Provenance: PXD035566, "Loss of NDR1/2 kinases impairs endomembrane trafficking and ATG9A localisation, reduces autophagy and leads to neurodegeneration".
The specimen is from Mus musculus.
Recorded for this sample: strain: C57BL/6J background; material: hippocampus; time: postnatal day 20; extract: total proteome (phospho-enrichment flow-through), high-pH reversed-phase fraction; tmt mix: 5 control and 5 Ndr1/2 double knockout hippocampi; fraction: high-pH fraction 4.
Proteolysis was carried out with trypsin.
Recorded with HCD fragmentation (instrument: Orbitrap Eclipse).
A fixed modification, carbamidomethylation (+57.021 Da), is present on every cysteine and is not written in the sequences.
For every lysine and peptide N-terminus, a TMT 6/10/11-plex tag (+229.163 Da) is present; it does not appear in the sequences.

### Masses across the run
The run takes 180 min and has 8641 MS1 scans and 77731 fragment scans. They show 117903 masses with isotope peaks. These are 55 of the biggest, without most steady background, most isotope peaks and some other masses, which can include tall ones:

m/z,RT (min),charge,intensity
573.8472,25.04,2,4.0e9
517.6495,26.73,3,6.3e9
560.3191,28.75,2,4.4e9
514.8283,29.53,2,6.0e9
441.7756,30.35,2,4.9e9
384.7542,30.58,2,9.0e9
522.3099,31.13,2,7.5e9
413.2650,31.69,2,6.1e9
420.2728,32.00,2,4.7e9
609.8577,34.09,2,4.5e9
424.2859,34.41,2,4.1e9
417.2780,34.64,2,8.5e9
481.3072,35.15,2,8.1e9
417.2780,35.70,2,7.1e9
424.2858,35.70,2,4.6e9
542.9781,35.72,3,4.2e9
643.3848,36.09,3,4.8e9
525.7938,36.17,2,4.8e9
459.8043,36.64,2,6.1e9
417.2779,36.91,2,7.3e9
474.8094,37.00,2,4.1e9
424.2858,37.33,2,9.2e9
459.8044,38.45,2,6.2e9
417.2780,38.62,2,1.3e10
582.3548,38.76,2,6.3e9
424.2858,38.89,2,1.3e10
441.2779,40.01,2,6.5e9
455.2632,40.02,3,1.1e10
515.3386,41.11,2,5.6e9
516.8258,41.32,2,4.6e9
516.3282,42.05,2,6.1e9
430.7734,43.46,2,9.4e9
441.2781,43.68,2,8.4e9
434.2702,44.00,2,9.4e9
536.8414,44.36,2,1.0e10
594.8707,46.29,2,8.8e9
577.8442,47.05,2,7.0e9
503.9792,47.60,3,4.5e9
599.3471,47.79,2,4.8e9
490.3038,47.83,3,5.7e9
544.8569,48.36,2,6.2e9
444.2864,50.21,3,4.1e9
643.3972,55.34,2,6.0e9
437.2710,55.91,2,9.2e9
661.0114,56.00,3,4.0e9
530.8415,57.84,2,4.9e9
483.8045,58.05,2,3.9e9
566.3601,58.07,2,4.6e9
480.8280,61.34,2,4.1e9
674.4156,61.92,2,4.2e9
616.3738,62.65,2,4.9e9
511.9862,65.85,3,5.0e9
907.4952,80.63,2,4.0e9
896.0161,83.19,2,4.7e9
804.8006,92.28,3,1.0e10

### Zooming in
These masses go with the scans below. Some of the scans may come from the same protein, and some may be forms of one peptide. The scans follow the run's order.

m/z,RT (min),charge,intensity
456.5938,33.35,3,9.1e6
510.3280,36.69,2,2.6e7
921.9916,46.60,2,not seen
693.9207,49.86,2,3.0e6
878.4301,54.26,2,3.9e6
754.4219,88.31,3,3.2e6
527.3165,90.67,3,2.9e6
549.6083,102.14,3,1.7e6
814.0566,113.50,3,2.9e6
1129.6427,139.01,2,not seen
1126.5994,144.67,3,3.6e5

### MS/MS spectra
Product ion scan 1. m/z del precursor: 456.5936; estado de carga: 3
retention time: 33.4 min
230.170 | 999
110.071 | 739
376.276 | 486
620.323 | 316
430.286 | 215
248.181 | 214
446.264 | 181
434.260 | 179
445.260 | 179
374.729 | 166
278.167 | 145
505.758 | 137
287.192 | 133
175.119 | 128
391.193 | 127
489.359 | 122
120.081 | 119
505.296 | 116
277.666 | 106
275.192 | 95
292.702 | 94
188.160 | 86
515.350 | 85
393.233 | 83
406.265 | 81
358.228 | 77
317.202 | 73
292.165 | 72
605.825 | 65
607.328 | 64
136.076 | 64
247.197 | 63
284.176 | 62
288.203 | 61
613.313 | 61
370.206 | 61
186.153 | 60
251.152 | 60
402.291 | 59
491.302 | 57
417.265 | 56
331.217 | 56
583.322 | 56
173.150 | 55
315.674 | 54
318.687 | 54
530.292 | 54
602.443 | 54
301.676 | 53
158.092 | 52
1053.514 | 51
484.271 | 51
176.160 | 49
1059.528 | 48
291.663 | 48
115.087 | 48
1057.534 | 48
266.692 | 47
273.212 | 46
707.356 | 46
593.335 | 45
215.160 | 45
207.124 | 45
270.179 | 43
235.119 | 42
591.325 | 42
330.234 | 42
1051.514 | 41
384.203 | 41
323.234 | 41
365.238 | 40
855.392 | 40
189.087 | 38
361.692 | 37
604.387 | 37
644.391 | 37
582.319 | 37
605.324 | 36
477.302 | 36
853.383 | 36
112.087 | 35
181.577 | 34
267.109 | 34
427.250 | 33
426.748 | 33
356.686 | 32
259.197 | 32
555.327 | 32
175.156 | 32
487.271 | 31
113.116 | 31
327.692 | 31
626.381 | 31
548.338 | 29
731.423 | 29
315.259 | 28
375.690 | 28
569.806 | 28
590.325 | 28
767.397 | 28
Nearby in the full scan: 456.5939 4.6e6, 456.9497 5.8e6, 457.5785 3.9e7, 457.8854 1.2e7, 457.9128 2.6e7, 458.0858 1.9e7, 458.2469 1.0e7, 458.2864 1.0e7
Peak labels:
* 112.087 = Imm-R-NH3
* 120.081 = Imm-F
* 230.170 = whole tag
* 259.197 = a1
* 266.692 = y2^2
* 287.192 = b1
* 331.217 = y3^2
* 374.729 = y4^2
* 376.276 = y1
* 406.265 = a2
* 434.260 = b2
* 477.302 = a3
* 505.296 = b3
* 515.350 = y2-NH3
* 620.323 = b4
* 644.391 = y3-NH3
* 707.356 = b5
* 731.423 = y4-NH3
Top hit: GFADSERK
Estimated probability: 0.99
From: Formin-binding protein 1-like (Fnbp1l, Q8K012)

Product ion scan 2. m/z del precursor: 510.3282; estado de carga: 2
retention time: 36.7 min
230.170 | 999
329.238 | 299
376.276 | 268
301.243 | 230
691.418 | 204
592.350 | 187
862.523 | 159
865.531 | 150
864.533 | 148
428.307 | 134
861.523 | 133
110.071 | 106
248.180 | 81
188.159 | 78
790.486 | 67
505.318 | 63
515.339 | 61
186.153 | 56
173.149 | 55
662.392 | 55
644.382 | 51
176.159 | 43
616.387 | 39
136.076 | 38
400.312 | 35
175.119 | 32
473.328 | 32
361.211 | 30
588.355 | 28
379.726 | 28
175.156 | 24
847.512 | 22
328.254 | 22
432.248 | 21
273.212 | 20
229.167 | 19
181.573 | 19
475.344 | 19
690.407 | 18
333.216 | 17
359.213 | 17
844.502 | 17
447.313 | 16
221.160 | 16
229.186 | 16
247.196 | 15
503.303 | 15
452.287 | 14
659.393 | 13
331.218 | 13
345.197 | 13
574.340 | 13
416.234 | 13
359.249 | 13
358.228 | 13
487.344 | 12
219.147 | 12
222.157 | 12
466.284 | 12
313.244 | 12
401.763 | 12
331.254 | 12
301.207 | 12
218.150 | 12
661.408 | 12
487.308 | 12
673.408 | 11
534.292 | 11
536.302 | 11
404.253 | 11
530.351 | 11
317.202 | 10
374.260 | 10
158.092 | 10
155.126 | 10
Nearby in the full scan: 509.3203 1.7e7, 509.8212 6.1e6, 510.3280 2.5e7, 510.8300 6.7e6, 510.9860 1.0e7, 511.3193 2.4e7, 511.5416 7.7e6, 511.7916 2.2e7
Peak labels: no assignments
Top hit: no reliable match

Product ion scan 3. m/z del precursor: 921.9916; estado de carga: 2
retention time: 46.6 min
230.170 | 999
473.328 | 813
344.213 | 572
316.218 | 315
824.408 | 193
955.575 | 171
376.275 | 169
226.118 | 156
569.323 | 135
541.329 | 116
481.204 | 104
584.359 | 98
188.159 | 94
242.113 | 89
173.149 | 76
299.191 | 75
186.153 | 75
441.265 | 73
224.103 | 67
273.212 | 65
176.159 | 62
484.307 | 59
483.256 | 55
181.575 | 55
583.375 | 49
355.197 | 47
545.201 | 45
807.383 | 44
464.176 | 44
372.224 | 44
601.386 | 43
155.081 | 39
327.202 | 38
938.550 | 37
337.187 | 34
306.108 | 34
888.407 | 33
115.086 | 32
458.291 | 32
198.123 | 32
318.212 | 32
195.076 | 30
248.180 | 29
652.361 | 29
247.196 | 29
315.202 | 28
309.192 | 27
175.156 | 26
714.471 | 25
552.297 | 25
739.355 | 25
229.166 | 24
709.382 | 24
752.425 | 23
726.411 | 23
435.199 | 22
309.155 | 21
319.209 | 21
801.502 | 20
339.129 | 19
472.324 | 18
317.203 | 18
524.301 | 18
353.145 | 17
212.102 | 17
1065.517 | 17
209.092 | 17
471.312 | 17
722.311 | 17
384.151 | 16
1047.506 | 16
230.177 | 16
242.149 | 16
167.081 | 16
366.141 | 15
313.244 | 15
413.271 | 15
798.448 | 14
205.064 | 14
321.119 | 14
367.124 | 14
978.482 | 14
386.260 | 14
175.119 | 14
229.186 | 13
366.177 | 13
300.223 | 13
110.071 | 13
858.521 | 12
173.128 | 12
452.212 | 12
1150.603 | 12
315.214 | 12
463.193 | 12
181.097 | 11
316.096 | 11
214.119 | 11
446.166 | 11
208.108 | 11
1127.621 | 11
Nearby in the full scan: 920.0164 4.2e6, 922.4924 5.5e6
Peak labels:
* 155.081 = int PG
* 198.123 = int PQ-CO
* 205.064 = int M(+15.99)G
* 224.103 = int PGS-H2O
* 226.118 = int PQ
* 230.170 = whole tag
* 242.113 = int PGS
* 242.149 = int LQ
* 316.218 = a1
* 344.213 = b1
* 355.197 = int PGSL
* 376.275 = y1
* 413.271 = a2
* 441.265 = b2
* 473.328 = y2
* 483.256 = int PGSLQ
* 541.329 = a3
* 545.201 = int PQM(+15.99)GD
* 552.297 = b3-NH3
* 569.323 = b3
* 583.375 = y3-H2O
* 584.359 = y3-NH3
* 601.386 = y3
* 652.361 = b4-CH4SO
* 709.382 = b5-CH4SO
* 714.471 = y4
* 801.502 = y5
* 824.408 = b6-CH4SO
* 858.521 = y6
* 888.407 = b6
* 938.550 = y7-NH3
* 955.575 = y7
* 978.482 = b8-CH4SO
* 1065.517 = b9-CH4SO
* 1127.621 = y9
Top hit: NPQM(+15.99)GDPGSLQPK
Estimated probability: 0.99
From: Formin-binding protein 1-like (Fnbp1l, Q8K012)

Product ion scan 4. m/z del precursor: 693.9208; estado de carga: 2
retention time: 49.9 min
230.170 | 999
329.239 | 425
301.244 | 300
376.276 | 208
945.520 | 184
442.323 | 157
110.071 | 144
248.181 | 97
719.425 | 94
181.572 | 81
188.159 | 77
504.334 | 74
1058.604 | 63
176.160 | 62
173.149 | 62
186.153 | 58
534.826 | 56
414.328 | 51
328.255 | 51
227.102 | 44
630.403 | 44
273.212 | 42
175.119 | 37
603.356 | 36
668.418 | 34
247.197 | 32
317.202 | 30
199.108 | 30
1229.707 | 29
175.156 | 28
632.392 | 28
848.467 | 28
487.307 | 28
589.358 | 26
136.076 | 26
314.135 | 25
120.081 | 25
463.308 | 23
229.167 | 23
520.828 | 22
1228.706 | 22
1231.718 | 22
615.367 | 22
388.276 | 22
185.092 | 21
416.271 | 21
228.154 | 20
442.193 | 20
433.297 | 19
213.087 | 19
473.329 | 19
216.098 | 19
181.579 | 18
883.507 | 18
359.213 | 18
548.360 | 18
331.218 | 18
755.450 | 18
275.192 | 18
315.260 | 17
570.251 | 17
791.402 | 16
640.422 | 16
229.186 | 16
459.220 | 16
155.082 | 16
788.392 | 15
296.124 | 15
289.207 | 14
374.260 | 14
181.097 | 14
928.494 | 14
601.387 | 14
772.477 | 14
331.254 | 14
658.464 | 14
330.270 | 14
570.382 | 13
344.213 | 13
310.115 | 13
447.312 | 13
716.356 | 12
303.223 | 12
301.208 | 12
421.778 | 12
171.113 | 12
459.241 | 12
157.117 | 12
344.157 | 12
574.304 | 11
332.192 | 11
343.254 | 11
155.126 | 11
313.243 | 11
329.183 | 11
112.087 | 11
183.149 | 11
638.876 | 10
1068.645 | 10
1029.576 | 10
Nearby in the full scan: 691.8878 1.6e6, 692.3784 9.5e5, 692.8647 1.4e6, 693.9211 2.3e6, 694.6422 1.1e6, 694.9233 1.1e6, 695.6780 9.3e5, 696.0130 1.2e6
Peak labels:
* 230.170 = whole tag
* 296.124 = int PES-H2O
* 301.244 = a1
* 314.135 = int PES
* 329.239 = b1
* 344.157 = int SQQ
* 376.276 = y1
* 414.328 = a2
* 442.193 = int PESQ
* 442.323 = b2
* 487.307 = y2-NH3
* 504.334 = y2
* 570.251 = int PESQQ
* 615.367 = y3-NH3
* 632.392 = y3
* 640.422 = a4
* 668.418 = b4
* 719.425 = y4
* 755.450 = b5
* 848.467 = y5
* 883.507 = b6
* 928.494 = y6-NH3
* 945.520 = y6
* 1058.604 = y7
Top hit: VLPESQQK
Estimated probability: 0.99
From: Ectonucleoside triphosphate diphosphohydrolase 4 (Entpd4, Q9DBT4)

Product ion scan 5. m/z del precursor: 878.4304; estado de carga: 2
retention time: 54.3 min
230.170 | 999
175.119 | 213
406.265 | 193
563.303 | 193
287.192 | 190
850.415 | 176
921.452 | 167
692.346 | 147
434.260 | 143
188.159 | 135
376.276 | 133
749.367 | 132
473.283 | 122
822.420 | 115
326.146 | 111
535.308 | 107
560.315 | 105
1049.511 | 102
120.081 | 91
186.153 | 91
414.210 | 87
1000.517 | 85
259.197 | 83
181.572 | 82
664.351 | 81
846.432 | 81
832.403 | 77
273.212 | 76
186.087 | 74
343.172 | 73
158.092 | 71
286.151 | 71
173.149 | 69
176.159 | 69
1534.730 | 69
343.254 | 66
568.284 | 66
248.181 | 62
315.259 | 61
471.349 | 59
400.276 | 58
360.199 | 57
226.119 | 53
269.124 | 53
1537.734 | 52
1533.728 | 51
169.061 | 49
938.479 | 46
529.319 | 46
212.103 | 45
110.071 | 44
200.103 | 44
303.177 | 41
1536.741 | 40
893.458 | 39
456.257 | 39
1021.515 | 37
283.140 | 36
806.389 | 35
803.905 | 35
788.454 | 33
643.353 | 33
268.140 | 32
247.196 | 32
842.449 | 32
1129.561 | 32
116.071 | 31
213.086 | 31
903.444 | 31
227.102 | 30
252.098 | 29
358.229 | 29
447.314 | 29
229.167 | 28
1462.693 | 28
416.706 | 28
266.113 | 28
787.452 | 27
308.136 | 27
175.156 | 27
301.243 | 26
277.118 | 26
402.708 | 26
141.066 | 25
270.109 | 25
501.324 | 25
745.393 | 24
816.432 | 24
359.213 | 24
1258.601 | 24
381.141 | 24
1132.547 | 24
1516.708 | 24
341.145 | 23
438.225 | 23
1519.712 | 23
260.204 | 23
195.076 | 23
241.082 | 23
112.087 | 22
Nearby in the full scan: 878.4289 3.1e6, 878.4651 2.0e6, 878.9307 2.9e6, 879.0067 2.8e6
Peak labels:
* 112.087 = Imm-R-NH3
* 120.081 = Imm-F
* 158.092 = y1-NH3
* 175.119 = y1
* 230.170 = whole tag
* 259.197 = a1
* 286.151 = y2-NH3
* 287.192 = b1
* 303.177 = y2
* 343.172 = y3-NH3
* 360.199 = y3
* 406.265 = a2
* 434.260 = b2
* 456.257 = y4-NH3
* 473.283 = y4
* 535.308 = a3
* 560.315 = y5
* 563.303 = b3
* 643.353 = y6-CH4SO
* 664.351 = a4
* 692.346 = b4
* 749.367 = b5
* 822.420 = a6
* 832.403 = b6-H2O
* 842.449 = y8-CH4SO
* 846.432 = prec-CH4SO^2
* 850.415 = b6
* 893.458 = a7
* 903.444 = b7-H2O
* 921.452 = b7
* 1000.517 = y10-CH4SO
* 1021.515 = a8
* 1049.511 = b8
* 1129.561 = y11-CH4SO
* 1132.547 = b9-CH4SO
* 1258.601 = y12-CH4SO
Top hit: GFEEGTAQM(+15.99)SLGQR
Estimated probability: 0.99
From: Peptidyl-prolyl cis-trans isomerase FKBP1B (Fkbp1b, Q9Z2I2)

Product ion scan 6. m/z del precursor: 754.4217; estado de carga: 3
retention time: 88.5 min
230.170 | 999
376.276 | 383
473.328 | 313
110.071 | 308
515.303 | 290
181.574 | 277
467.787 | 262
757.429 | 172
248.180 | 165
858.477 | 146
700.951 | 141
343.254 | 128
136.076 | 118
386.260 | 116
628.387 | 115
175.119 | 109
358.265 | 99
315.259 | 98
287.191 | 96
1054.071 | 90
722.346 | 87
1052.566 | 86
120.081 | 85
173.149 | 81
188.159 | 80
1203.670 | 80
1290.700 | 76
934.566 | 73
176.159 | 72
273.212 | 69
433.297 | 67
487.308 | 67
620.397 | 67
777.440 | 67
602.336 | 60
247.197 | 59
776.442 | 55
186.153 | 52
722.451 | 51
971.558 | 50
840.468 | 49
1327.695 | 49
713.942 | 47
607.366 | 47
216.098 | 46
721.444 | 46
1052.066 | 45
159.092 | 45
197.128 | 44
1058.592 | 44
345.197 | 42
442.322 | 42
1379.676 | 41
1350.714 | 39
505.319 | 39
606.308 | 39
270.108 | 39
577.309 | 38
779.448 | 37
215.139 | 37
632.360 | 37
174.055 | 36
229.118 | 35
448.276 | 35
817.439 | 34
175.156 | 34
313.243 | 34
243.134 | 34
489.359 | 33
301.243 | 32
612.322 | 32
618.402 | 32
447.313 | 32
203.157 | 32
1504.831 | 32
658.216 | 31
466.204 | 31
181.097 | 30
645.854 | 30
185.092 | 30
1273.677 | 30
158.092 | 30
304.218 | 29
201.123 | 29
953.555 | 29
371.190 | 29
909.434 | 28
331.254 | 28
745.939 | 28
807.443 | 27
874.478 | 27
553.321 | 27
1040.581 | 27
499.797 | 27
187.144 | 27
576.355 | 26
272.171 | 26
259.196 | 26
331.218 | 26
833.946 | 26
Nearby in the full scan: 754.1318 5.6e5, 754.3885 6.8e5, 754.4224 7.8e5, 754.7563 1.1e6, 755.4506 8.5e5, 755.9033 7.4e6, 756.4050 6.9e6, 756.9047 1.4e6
Peak labels:
* 120.081 = Imm-F
* 230.170 = whole tag
* 259.196 = a1
* 270.108 = int PGD
* 287.191 = b1
* 358.265 = a2
* 376.276 = y1
* 386.260 = b2
* 467.787 = y6^2
* 473.328 = y2
* 487.308 = a3
* 515.303 = b3
* 602.336 = y9^2
* 620.397 = y3
* 628.387 = b4
* 645.854 = y10^2
* 721.444 = y4
* 757.429 = b5
* 817.439 = y13^2
* 840.468 = b6-H2O
* 858.477 = b6
* 934.566 = y6
* 953.555 = b7-H2O
* 971.558 = b7
* 1040.581 = b8-H2O
* 1058.592 = b8
* 1203.670 = y9
* 1273.677 = y10-NH3
* 1290.700 = y10
* 1327.695 = b11
* 1504.831 = y12
Top hit: GVEIETISPGDGRTFPK
Estimated probability: 0.99
From: Peptidyl-prolyl cis-trans isomerase FKBP1B (Fkbp1b, Q9Z2I2)

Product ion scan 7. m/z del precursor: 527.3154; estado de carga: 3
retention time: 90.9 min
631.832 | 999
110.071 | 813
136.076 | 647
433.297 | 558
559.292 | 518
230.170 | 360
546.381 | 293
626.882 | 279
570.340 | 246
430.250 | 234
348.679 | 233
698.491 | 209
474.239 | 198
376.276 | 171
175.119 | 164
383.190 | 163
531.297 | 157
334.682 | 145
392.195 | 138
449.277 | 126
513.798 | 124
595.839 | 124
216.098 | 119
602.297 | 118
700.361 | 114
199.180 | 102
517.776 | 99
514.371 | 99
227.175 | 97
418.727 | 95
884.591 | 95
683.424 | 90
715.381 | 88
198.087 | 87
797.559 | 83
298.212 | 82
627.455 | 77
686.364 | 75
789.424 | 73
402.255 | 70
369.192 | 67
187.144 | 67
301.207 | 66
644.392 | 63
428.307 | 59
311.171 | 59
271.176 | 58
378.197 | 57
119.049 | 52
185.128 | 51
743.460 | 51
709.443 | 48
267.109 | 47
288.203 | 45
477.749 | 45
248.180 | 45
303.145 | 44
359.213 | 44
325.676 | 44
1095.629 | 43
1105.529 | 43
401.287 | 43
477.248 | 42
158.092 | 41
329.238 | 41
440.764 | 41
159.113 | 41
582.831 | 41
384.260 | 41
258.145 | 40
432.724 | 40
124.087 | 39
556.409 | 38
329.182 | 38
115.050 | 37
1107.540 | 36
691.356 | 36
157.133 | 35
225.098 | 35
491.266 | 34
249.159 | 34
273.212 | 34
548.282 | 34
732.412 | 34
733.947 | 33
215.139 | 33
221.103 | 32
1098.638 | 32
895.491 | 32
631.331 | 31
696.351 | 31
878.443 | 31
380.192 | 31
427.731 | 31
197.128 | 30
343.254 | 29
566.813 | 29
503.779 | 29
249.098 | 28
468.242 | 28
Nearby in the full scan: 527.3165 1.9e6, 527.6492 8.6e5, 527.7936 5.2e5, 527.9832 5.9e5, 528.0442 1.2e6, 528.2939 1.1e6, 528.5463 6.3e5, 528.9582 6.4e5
Peak labels:
* 110.071 = Imm-H
* 158.092 = y1-NH3
* 175.119 = y1
* 230.170 = whole tag
* 258.145 = int SVA
* 271.176 = y2-NH3
* 273.212 = a1
* 288.203 = y2
* 298.212 = int AIL
* 301.207 = b1
* 348.679 = b4^2
* 383.190 = b5-H2O^2
* 384.260 = y3-NH3
* 392.195 = b5^2
* 401.287 = y3
* 402.255 = a2
* 430.250 = b2
* 432.724 = b6-H2O^2
* 468.242 = b7-H2O^2
* 477.248 = b7^2
* 477.749 = b7^2 isotope
* 514.371 = y4
* 531.297 = a3
* 559.292 = b3
* 627.455 = y5
* 696.351 = b4
* 698.491 = y6
* 797.559 = y7
* 884.591 = y8
Top hit: AEEHSVAILLLR
Estimated probability: 0.99
From: NudC domain-containing protein 1 (Nudcd1, Q6PIP5)
Probably mixed in: EDQIYRIDHYLGK [z=4] - y1 376.276, y2 433.297, b2 474.239, y3 546.381, b3 602.297, y4 709.443, b4 715.381, b5 878.443

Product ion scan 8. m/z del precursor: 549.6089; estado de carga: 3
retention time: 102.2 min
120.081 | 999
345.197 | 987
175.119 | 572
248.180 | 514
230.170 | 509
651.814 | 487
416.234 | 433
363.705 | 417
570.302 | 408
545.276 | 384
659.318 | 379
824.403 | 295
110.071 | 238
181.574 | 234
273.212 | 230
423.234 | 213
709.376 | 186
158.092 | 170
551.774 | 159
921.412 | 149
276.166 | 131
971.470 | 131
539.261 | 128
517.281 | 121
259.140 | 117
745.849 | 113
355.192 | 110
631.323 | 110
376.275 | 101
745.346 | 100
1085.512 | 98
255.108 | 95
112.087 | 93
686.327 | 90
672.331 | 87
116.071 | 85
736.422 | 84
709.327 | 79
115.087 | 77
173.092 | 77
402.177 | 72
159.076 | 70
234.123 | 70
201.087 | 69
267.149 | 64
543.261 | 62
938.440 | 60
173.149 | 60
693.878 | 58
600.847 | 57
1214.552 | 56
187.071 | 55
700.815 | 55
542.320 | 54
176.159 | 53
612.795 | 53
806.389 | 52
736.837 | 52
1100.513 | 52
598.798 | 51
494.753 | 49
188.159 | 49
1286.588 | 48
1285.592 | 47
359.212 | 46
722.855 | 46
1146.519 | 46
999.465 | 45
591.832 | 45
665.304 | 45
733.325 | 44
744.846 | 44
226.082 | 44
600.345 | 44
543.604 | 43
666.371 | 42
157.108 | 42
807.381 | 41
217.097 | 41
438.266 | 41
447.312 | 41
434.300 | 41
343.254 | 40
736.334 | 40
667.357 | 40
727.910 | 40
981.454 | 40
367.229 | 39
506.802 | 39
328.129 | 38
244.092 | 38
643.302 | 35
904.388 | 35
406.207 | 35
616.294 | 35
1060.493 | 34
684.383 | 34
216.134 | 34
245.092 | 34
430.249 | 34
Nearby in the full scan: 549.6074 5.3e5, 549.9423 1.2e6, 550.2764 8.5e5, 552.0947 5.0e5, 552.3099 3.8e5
Peak labels:
* 112.087 = Imm-R-NH3
* 120.081 = Imm-F
* 157.108 = y1-H2O
* 158.092 = y1-NH3
* 173.092 = int AE-CO
* 175.119 = y1
* 201.087 = int AE
* 226.082 = int EN-H2O
* 230.170 = whole tag
* 244.092 = int EN
* 259.140 = y2-NH3
* 276.166 = y2
* 345.197 = b1
* 355.192 = y5-NH3^2
* 363.705 = y5^2
* 406.207 = y3-NH3
* 416.234 = b2
* 423.234 = y3
* 494.753 = y7^2
* 517.281 = a3
* 539.261 = b7^2
* 543.261 = y8-NH3^2
* 543.604 = prec-H2O^3
* 545.276 = b3
* 551.774 = y8^2
* 570.302 = y4
* 612.795 = b8^2
* 616.294 = y9^2
* 631.323 = a4
* 643.302 = y10-NH3^2
* 651.814 = y10^2
* 659.318 = b4
* 686.327 = b9^2
* 709.376 = y5-NH3
* 806.389 = b5
* 824.403 = y6-NH3
* 904.388 = b6-NH3
* 921.412 = b6
* 971.470 = y7-NH3
* 1060.493 = b7-NH3
* 1085.512 = y8-NH3
* 1214.552 = y9-NH3
* 1285.592 = y10-NH3
* 1286.588 = y10-NH3 isotope
Top hit: N(+0.98)AENFDRFFTR
Estimated probability: 0.99
From: Isoform Beta-II of Protein kinase C beta type (Prkcb, P68404-2)

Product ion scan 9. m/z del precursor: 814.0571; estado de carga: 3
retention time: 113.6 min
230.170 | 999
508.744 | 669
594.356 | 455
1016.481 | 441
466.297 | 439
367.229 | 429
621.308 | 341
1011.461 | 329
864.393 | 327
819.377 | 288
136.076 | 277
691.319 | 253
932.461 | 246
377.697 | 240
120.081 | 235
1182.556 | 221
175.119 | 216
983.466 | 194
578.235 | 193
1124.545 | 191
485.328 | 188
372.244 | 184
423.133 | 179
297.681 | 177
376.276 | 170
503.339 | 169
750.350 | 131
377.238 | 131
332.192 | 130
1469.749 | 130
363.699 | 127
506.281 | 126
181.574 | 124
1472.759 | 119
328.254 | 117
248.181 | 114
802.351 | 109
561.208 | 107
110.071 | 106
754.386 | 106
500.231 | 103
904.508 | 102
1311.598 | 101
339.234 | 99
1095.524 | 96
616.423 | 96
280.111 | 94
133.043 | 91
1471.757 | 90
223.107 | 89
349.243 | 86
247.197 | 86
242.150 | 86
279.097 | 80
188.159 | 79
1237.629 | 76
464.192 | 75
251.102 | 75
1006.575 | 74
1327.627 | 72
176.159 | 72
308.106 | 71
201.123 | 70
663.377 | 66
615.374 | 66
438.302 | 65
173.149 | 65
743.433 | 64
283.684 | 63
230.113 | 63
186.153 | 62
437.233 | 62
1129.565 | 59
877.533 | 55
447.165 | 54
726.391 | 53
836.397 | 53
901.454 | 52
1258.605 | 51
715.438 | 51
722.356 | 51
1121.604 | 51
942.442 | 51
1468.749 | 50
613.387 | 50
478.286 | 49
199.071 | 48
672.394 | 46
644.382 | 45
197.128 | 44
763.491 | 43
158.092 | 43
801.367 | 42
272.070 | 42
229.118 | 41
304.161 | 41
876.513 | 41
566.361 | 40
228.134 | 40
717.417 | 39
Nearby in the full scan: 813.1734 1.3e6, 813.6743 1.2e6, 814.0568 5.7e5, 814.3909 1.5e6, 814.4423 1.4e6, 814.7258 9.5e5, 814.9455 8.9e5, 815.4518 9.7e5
Peak labels:
* 110.071 = Imm-H
* 120.081 = Imm-F
* 133.043 = Imm-C(cam)
* 136.076 = Imm-Y
* 158.092 = y1-NH3
* 175.119 = y1
* 201.123 = int DL-CO
* 223.107 = int SY-CO
* 228.134 = int VQ
* 229.118 = int DL
* 230.170 = whole tag
* 242.150 = int LQ
* 251.102 = int SY
* 280.111 = int CF-CO
* 297.681 = b3^2
* 304.161 = y2
* 308.106 = int CF
* 339.234 = a1
* 367.229 = b1
* 377.697 = b4^2
* 423.133 = int CFD
* 438.302 = a2
* 447.165 = y3-NH3
* 464.192 = y3
* 466.297 = b2
* 500.231 = b6-NH3^2
* 508.744 = b6^2
* 561.208 = y4-NH3
* 566.361 = a3
* 578.235 = y4
* 594.356 = b3
* 691.319 = y5
* 726.391 = a4
* 754.386 = b4
* 801.367 = y6-H2O
* 802.351 = y6-NH3
* 819.377 = y6
* 901.454 = b5
* 932.461 = y7
* 1016.481 = b6
* 1095.524 = y8
* 1129.565 = b7
* 1182.556 = y9
* 1258.605 = b8
* 1311.598 = y10
* 1327.627 = b9-H2O
Top hit: HVQCFDLESYLQLNCER
Estimated probability: 0.99
From: Zinc finger MIZ domain-containing protein 1 (Zmiz1, Q6P1E1)

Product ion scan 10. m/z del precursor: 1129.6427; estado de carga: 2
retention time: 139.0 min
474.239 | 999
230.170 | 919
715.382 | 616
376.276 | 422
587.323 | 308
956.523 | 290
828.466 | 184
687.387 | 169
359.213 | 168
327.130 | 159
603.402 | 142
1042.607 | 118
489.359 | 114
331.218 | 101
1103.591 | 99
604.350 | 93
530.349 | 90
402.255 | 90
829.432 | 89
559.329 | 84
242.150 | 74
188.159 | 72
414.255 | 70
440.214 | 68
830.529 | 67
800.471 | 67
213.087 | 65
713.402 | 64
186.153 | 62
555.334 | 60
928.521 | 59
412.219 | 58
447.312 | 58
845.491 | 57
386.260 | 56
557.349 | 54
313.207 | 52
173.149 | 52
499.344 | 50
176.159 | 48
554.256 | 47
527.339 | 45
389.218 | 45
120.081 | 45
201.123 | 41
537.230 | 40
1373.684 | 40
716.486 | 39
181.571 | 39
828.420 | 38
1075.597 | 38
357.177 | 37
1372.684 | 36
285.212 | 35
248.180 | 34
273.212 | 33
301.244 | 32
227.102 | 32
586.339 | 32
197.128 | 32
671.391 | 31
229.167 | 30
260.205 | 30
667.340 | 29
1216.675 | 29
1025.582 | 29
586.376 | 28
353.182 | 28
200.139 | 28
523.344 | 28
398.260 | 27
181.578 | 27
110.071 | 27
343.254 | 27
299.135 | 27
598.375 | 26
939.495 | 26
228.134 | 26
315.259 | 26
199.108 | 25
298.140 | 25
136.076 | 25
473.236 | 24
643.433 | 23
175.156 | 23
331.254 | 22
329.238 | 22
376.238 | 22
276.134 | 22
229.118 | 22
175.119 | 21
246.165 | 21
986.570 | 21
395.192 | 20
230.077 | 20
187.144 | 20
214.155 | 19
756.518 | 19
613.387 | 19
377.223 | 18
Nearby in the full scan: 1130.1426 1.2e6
Peak labels:
* 120.081 = Imm-F
* 200.139 = int NI-CO
* 201.123 = int DI-CO
* 213.087 = int PD
* 214.155 = int IQ-CO
* 228.134 = int NI
* 229.118 = int DI
* 230.077 = int DN
* 230.170 = whole tag
* 242.150 = int IQ
* 276.134 = int QF
* 327.130 = int PDN
* 331.218 = a1
* 357.177 = int DIQ
* 359.213 = b1
* 376.276 = y1
* 389.218 = int IQF
* 440.214 = int LPDN
* 473.236 = int FLPD
* 474.239 = b2
* 489.359 = y2
* 554.256 = int PDNIN
* 559.329 = a3
* 586.376 = y3-NH3
* 587.323 = b3
* 603.402 = y3
* 667.340 = int PDNINI
* 687.387 = a4
* 715.382 = b4
* 716.486 = y4
* 800.471 = a5
* 828.466 = b5
* 830.529 = y5
* 928.521 = y6-NH3
* 939.495 = b6-NH3
* 956.523 = b6
* 1025.582 = y7-NH3
* 1042.607 = y7
* 1075.597 = a7
* 1103.591 = b7
* 1216.675 = b8
Top hit: EDIQIQFLPDNINIK
Estimated probability: 0.99
From: NudC domain-containing protein 1 (Nudcd1, Q6PIP5)

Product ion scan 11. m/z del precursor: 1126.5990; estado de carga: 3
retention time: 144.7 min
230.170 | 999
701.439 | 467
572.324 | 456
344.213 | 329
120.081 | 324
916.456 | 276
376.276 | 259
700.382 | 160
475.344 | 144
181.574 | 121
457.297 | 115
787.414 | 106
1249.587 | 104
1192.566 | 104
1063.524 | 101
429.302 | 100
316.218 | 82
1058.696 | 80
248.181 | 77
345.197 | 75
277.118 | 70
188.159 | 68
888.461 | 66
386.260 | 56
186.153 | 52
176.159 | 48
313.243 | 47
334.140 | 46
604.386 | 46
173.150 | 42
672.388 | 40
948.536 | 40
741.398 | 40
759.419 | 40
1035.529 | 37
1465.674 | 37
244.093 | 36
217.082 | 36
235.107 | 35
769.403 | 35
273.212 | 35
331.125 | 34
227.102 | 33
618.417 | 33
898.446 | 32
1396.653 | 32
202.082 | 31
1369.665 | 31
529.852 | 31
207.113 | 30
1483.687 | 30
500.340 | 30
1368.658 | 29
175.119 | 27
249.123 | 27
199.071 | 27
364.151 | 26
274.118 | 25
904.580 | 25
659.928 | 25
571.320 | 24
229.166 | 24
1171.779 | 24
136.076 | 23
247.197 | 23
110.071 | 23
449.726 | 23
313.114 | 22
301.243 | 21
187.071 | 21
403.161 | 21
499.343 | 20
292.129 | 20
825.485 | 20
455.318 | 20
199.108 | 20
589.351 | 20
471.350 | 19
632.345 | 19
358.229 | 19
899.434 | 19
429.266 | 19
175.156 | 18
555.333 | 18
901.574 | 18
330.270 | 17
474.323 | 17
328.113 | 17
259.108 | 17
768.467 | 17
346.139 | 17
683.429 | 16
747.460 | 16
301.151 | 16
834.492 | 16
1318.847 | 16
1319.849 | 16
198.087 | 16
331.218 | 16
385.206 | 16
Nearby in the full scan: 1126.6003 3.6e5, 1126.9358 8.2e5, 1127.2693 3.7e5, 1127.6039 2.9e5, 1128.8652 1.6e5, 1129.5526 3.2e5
Peak labels:
* 120.081 = Imm-F
* 187.071 = int EG
* 199.071 = int SE-H2O
* 199.108 = int PE-CO
* 202.082 = int NS
* 207.113 = int FS-CO
* 217.082 = int SE
* 227.102 = int PE
* 230.170 = whole tag
* 235.107 = int FS
* 244.093 = int DQ
* 249.123 = int EF-CO
* 259.108 = int EF-H2O
* 274.118 = int GFS-H2O
* 277.118 = int EF
* 292.129 = int GFS
* 301.151 = int VNS
* 313.114 = int DQS-H2O
* 316.218 = a1
* 331.125 = int DQS
* 334.140 = int FEG
* 344.213 = b1
* 346.139 = int SEF-H2O
* 364.151 = int SEF
* 376.276 = y1
* 429.302 = a2
* 455.318 = int KP
* 457.297 = b2
* 471.350 = int LK
* 475.344 = y2
* 529.852 = y5^2
* 572.324 = b3
* 604.386 = y3
* 618.417 = int FLK
* 659.928 = y7^2
* 672.388 = a4
* 683.429 = y4-H2O
* 700.382 = b4
* 701.439 = y4
* 747.460 = int EFLK
* 759.419 = a5
* 769.403 = b5-H2O
* 787.414 = b5
* 888.461 = a6
* 898.446 = b6-H2O
* 899.434 = b6-NH3
* 916.456 = b6
* 1035.529 = a7
* 1058.696 = y5
* 1063.524 = b7
* 1171.779 = y6
* 1192.566 = b8
* 1249.587 = b9
* 1318.847 = y7
* 1319.849 = y7 isotope
* 1368.658 = a10
* 1369.665 = a10 isotope
* 1396.653 = b10
* 1465.674 = b11-H2O
* 1483.687 = b11
Top hit: NIDQSEFEGFSFVNSEFLKPEVK
Estimated probability: 0.99
From: Isoform Beta-II of Protein kinase C beta type (Prkcb, P68404-2)

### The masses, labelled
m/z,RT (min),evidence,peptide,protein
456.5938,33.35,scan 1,GFADSERK,Fnbp1l
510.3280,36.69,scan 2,unassigned,-
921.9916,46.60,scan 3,NPQM(+15.99)GDPGSLQPK,Fnbp1l
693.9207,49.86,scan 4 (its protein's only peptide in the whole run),VLPESQQK,Entpd4 (rests on one peptide)
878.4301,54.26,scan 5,GFEEGTAQM(+15.99)SLGQR,Fkbp1b
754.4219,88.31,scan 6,GVEIETISPGDGRTFPK,Fkbp1b
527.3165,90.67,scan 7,AEEHSVAILLLR,Nudcd1
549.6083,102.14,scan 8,N(+0.98)AENFDRFFTR,Prkcb
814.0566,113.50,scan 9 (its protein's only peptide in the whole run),HVQCFDLESYLQLNCER,Zmiz1 (rests on one peptide)
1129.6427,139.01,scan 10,EDIQIQFLPDNINIK,Nudcd1
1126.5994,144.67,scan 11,NIDQSEFEGFSFVNSEFLKPEVK,Prkcb

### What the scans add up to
- Scans 1 and 3: 2 peptides of Formin-binding protein 1-like (Fnbp1l, Q8K012). These scans cover residues 232-239 and 438-450 of its 605 residues.
- Scans 5 and 6: 2 peptides of Peptidyl-prolyl cis-trans isomerase FKBP1B (Fkbp1b, Q9Z2I2). These scans cover residues 2-18 and 59-72 of its 108 residues.
- Scans 7 and 10: 2 peptides of NudC domain-containing protein 1 (Nudcd1, Q6PIP5). These scans cover residues 173-184 and 299-313 of its 582 residues.
- Scans 8 and 11: 2 peptides of Isoform Beta-II of Protein kinase C beta type (Prkcb, P68404-2). These scans cover residues 625-635 and 650-672 of its 673 residues.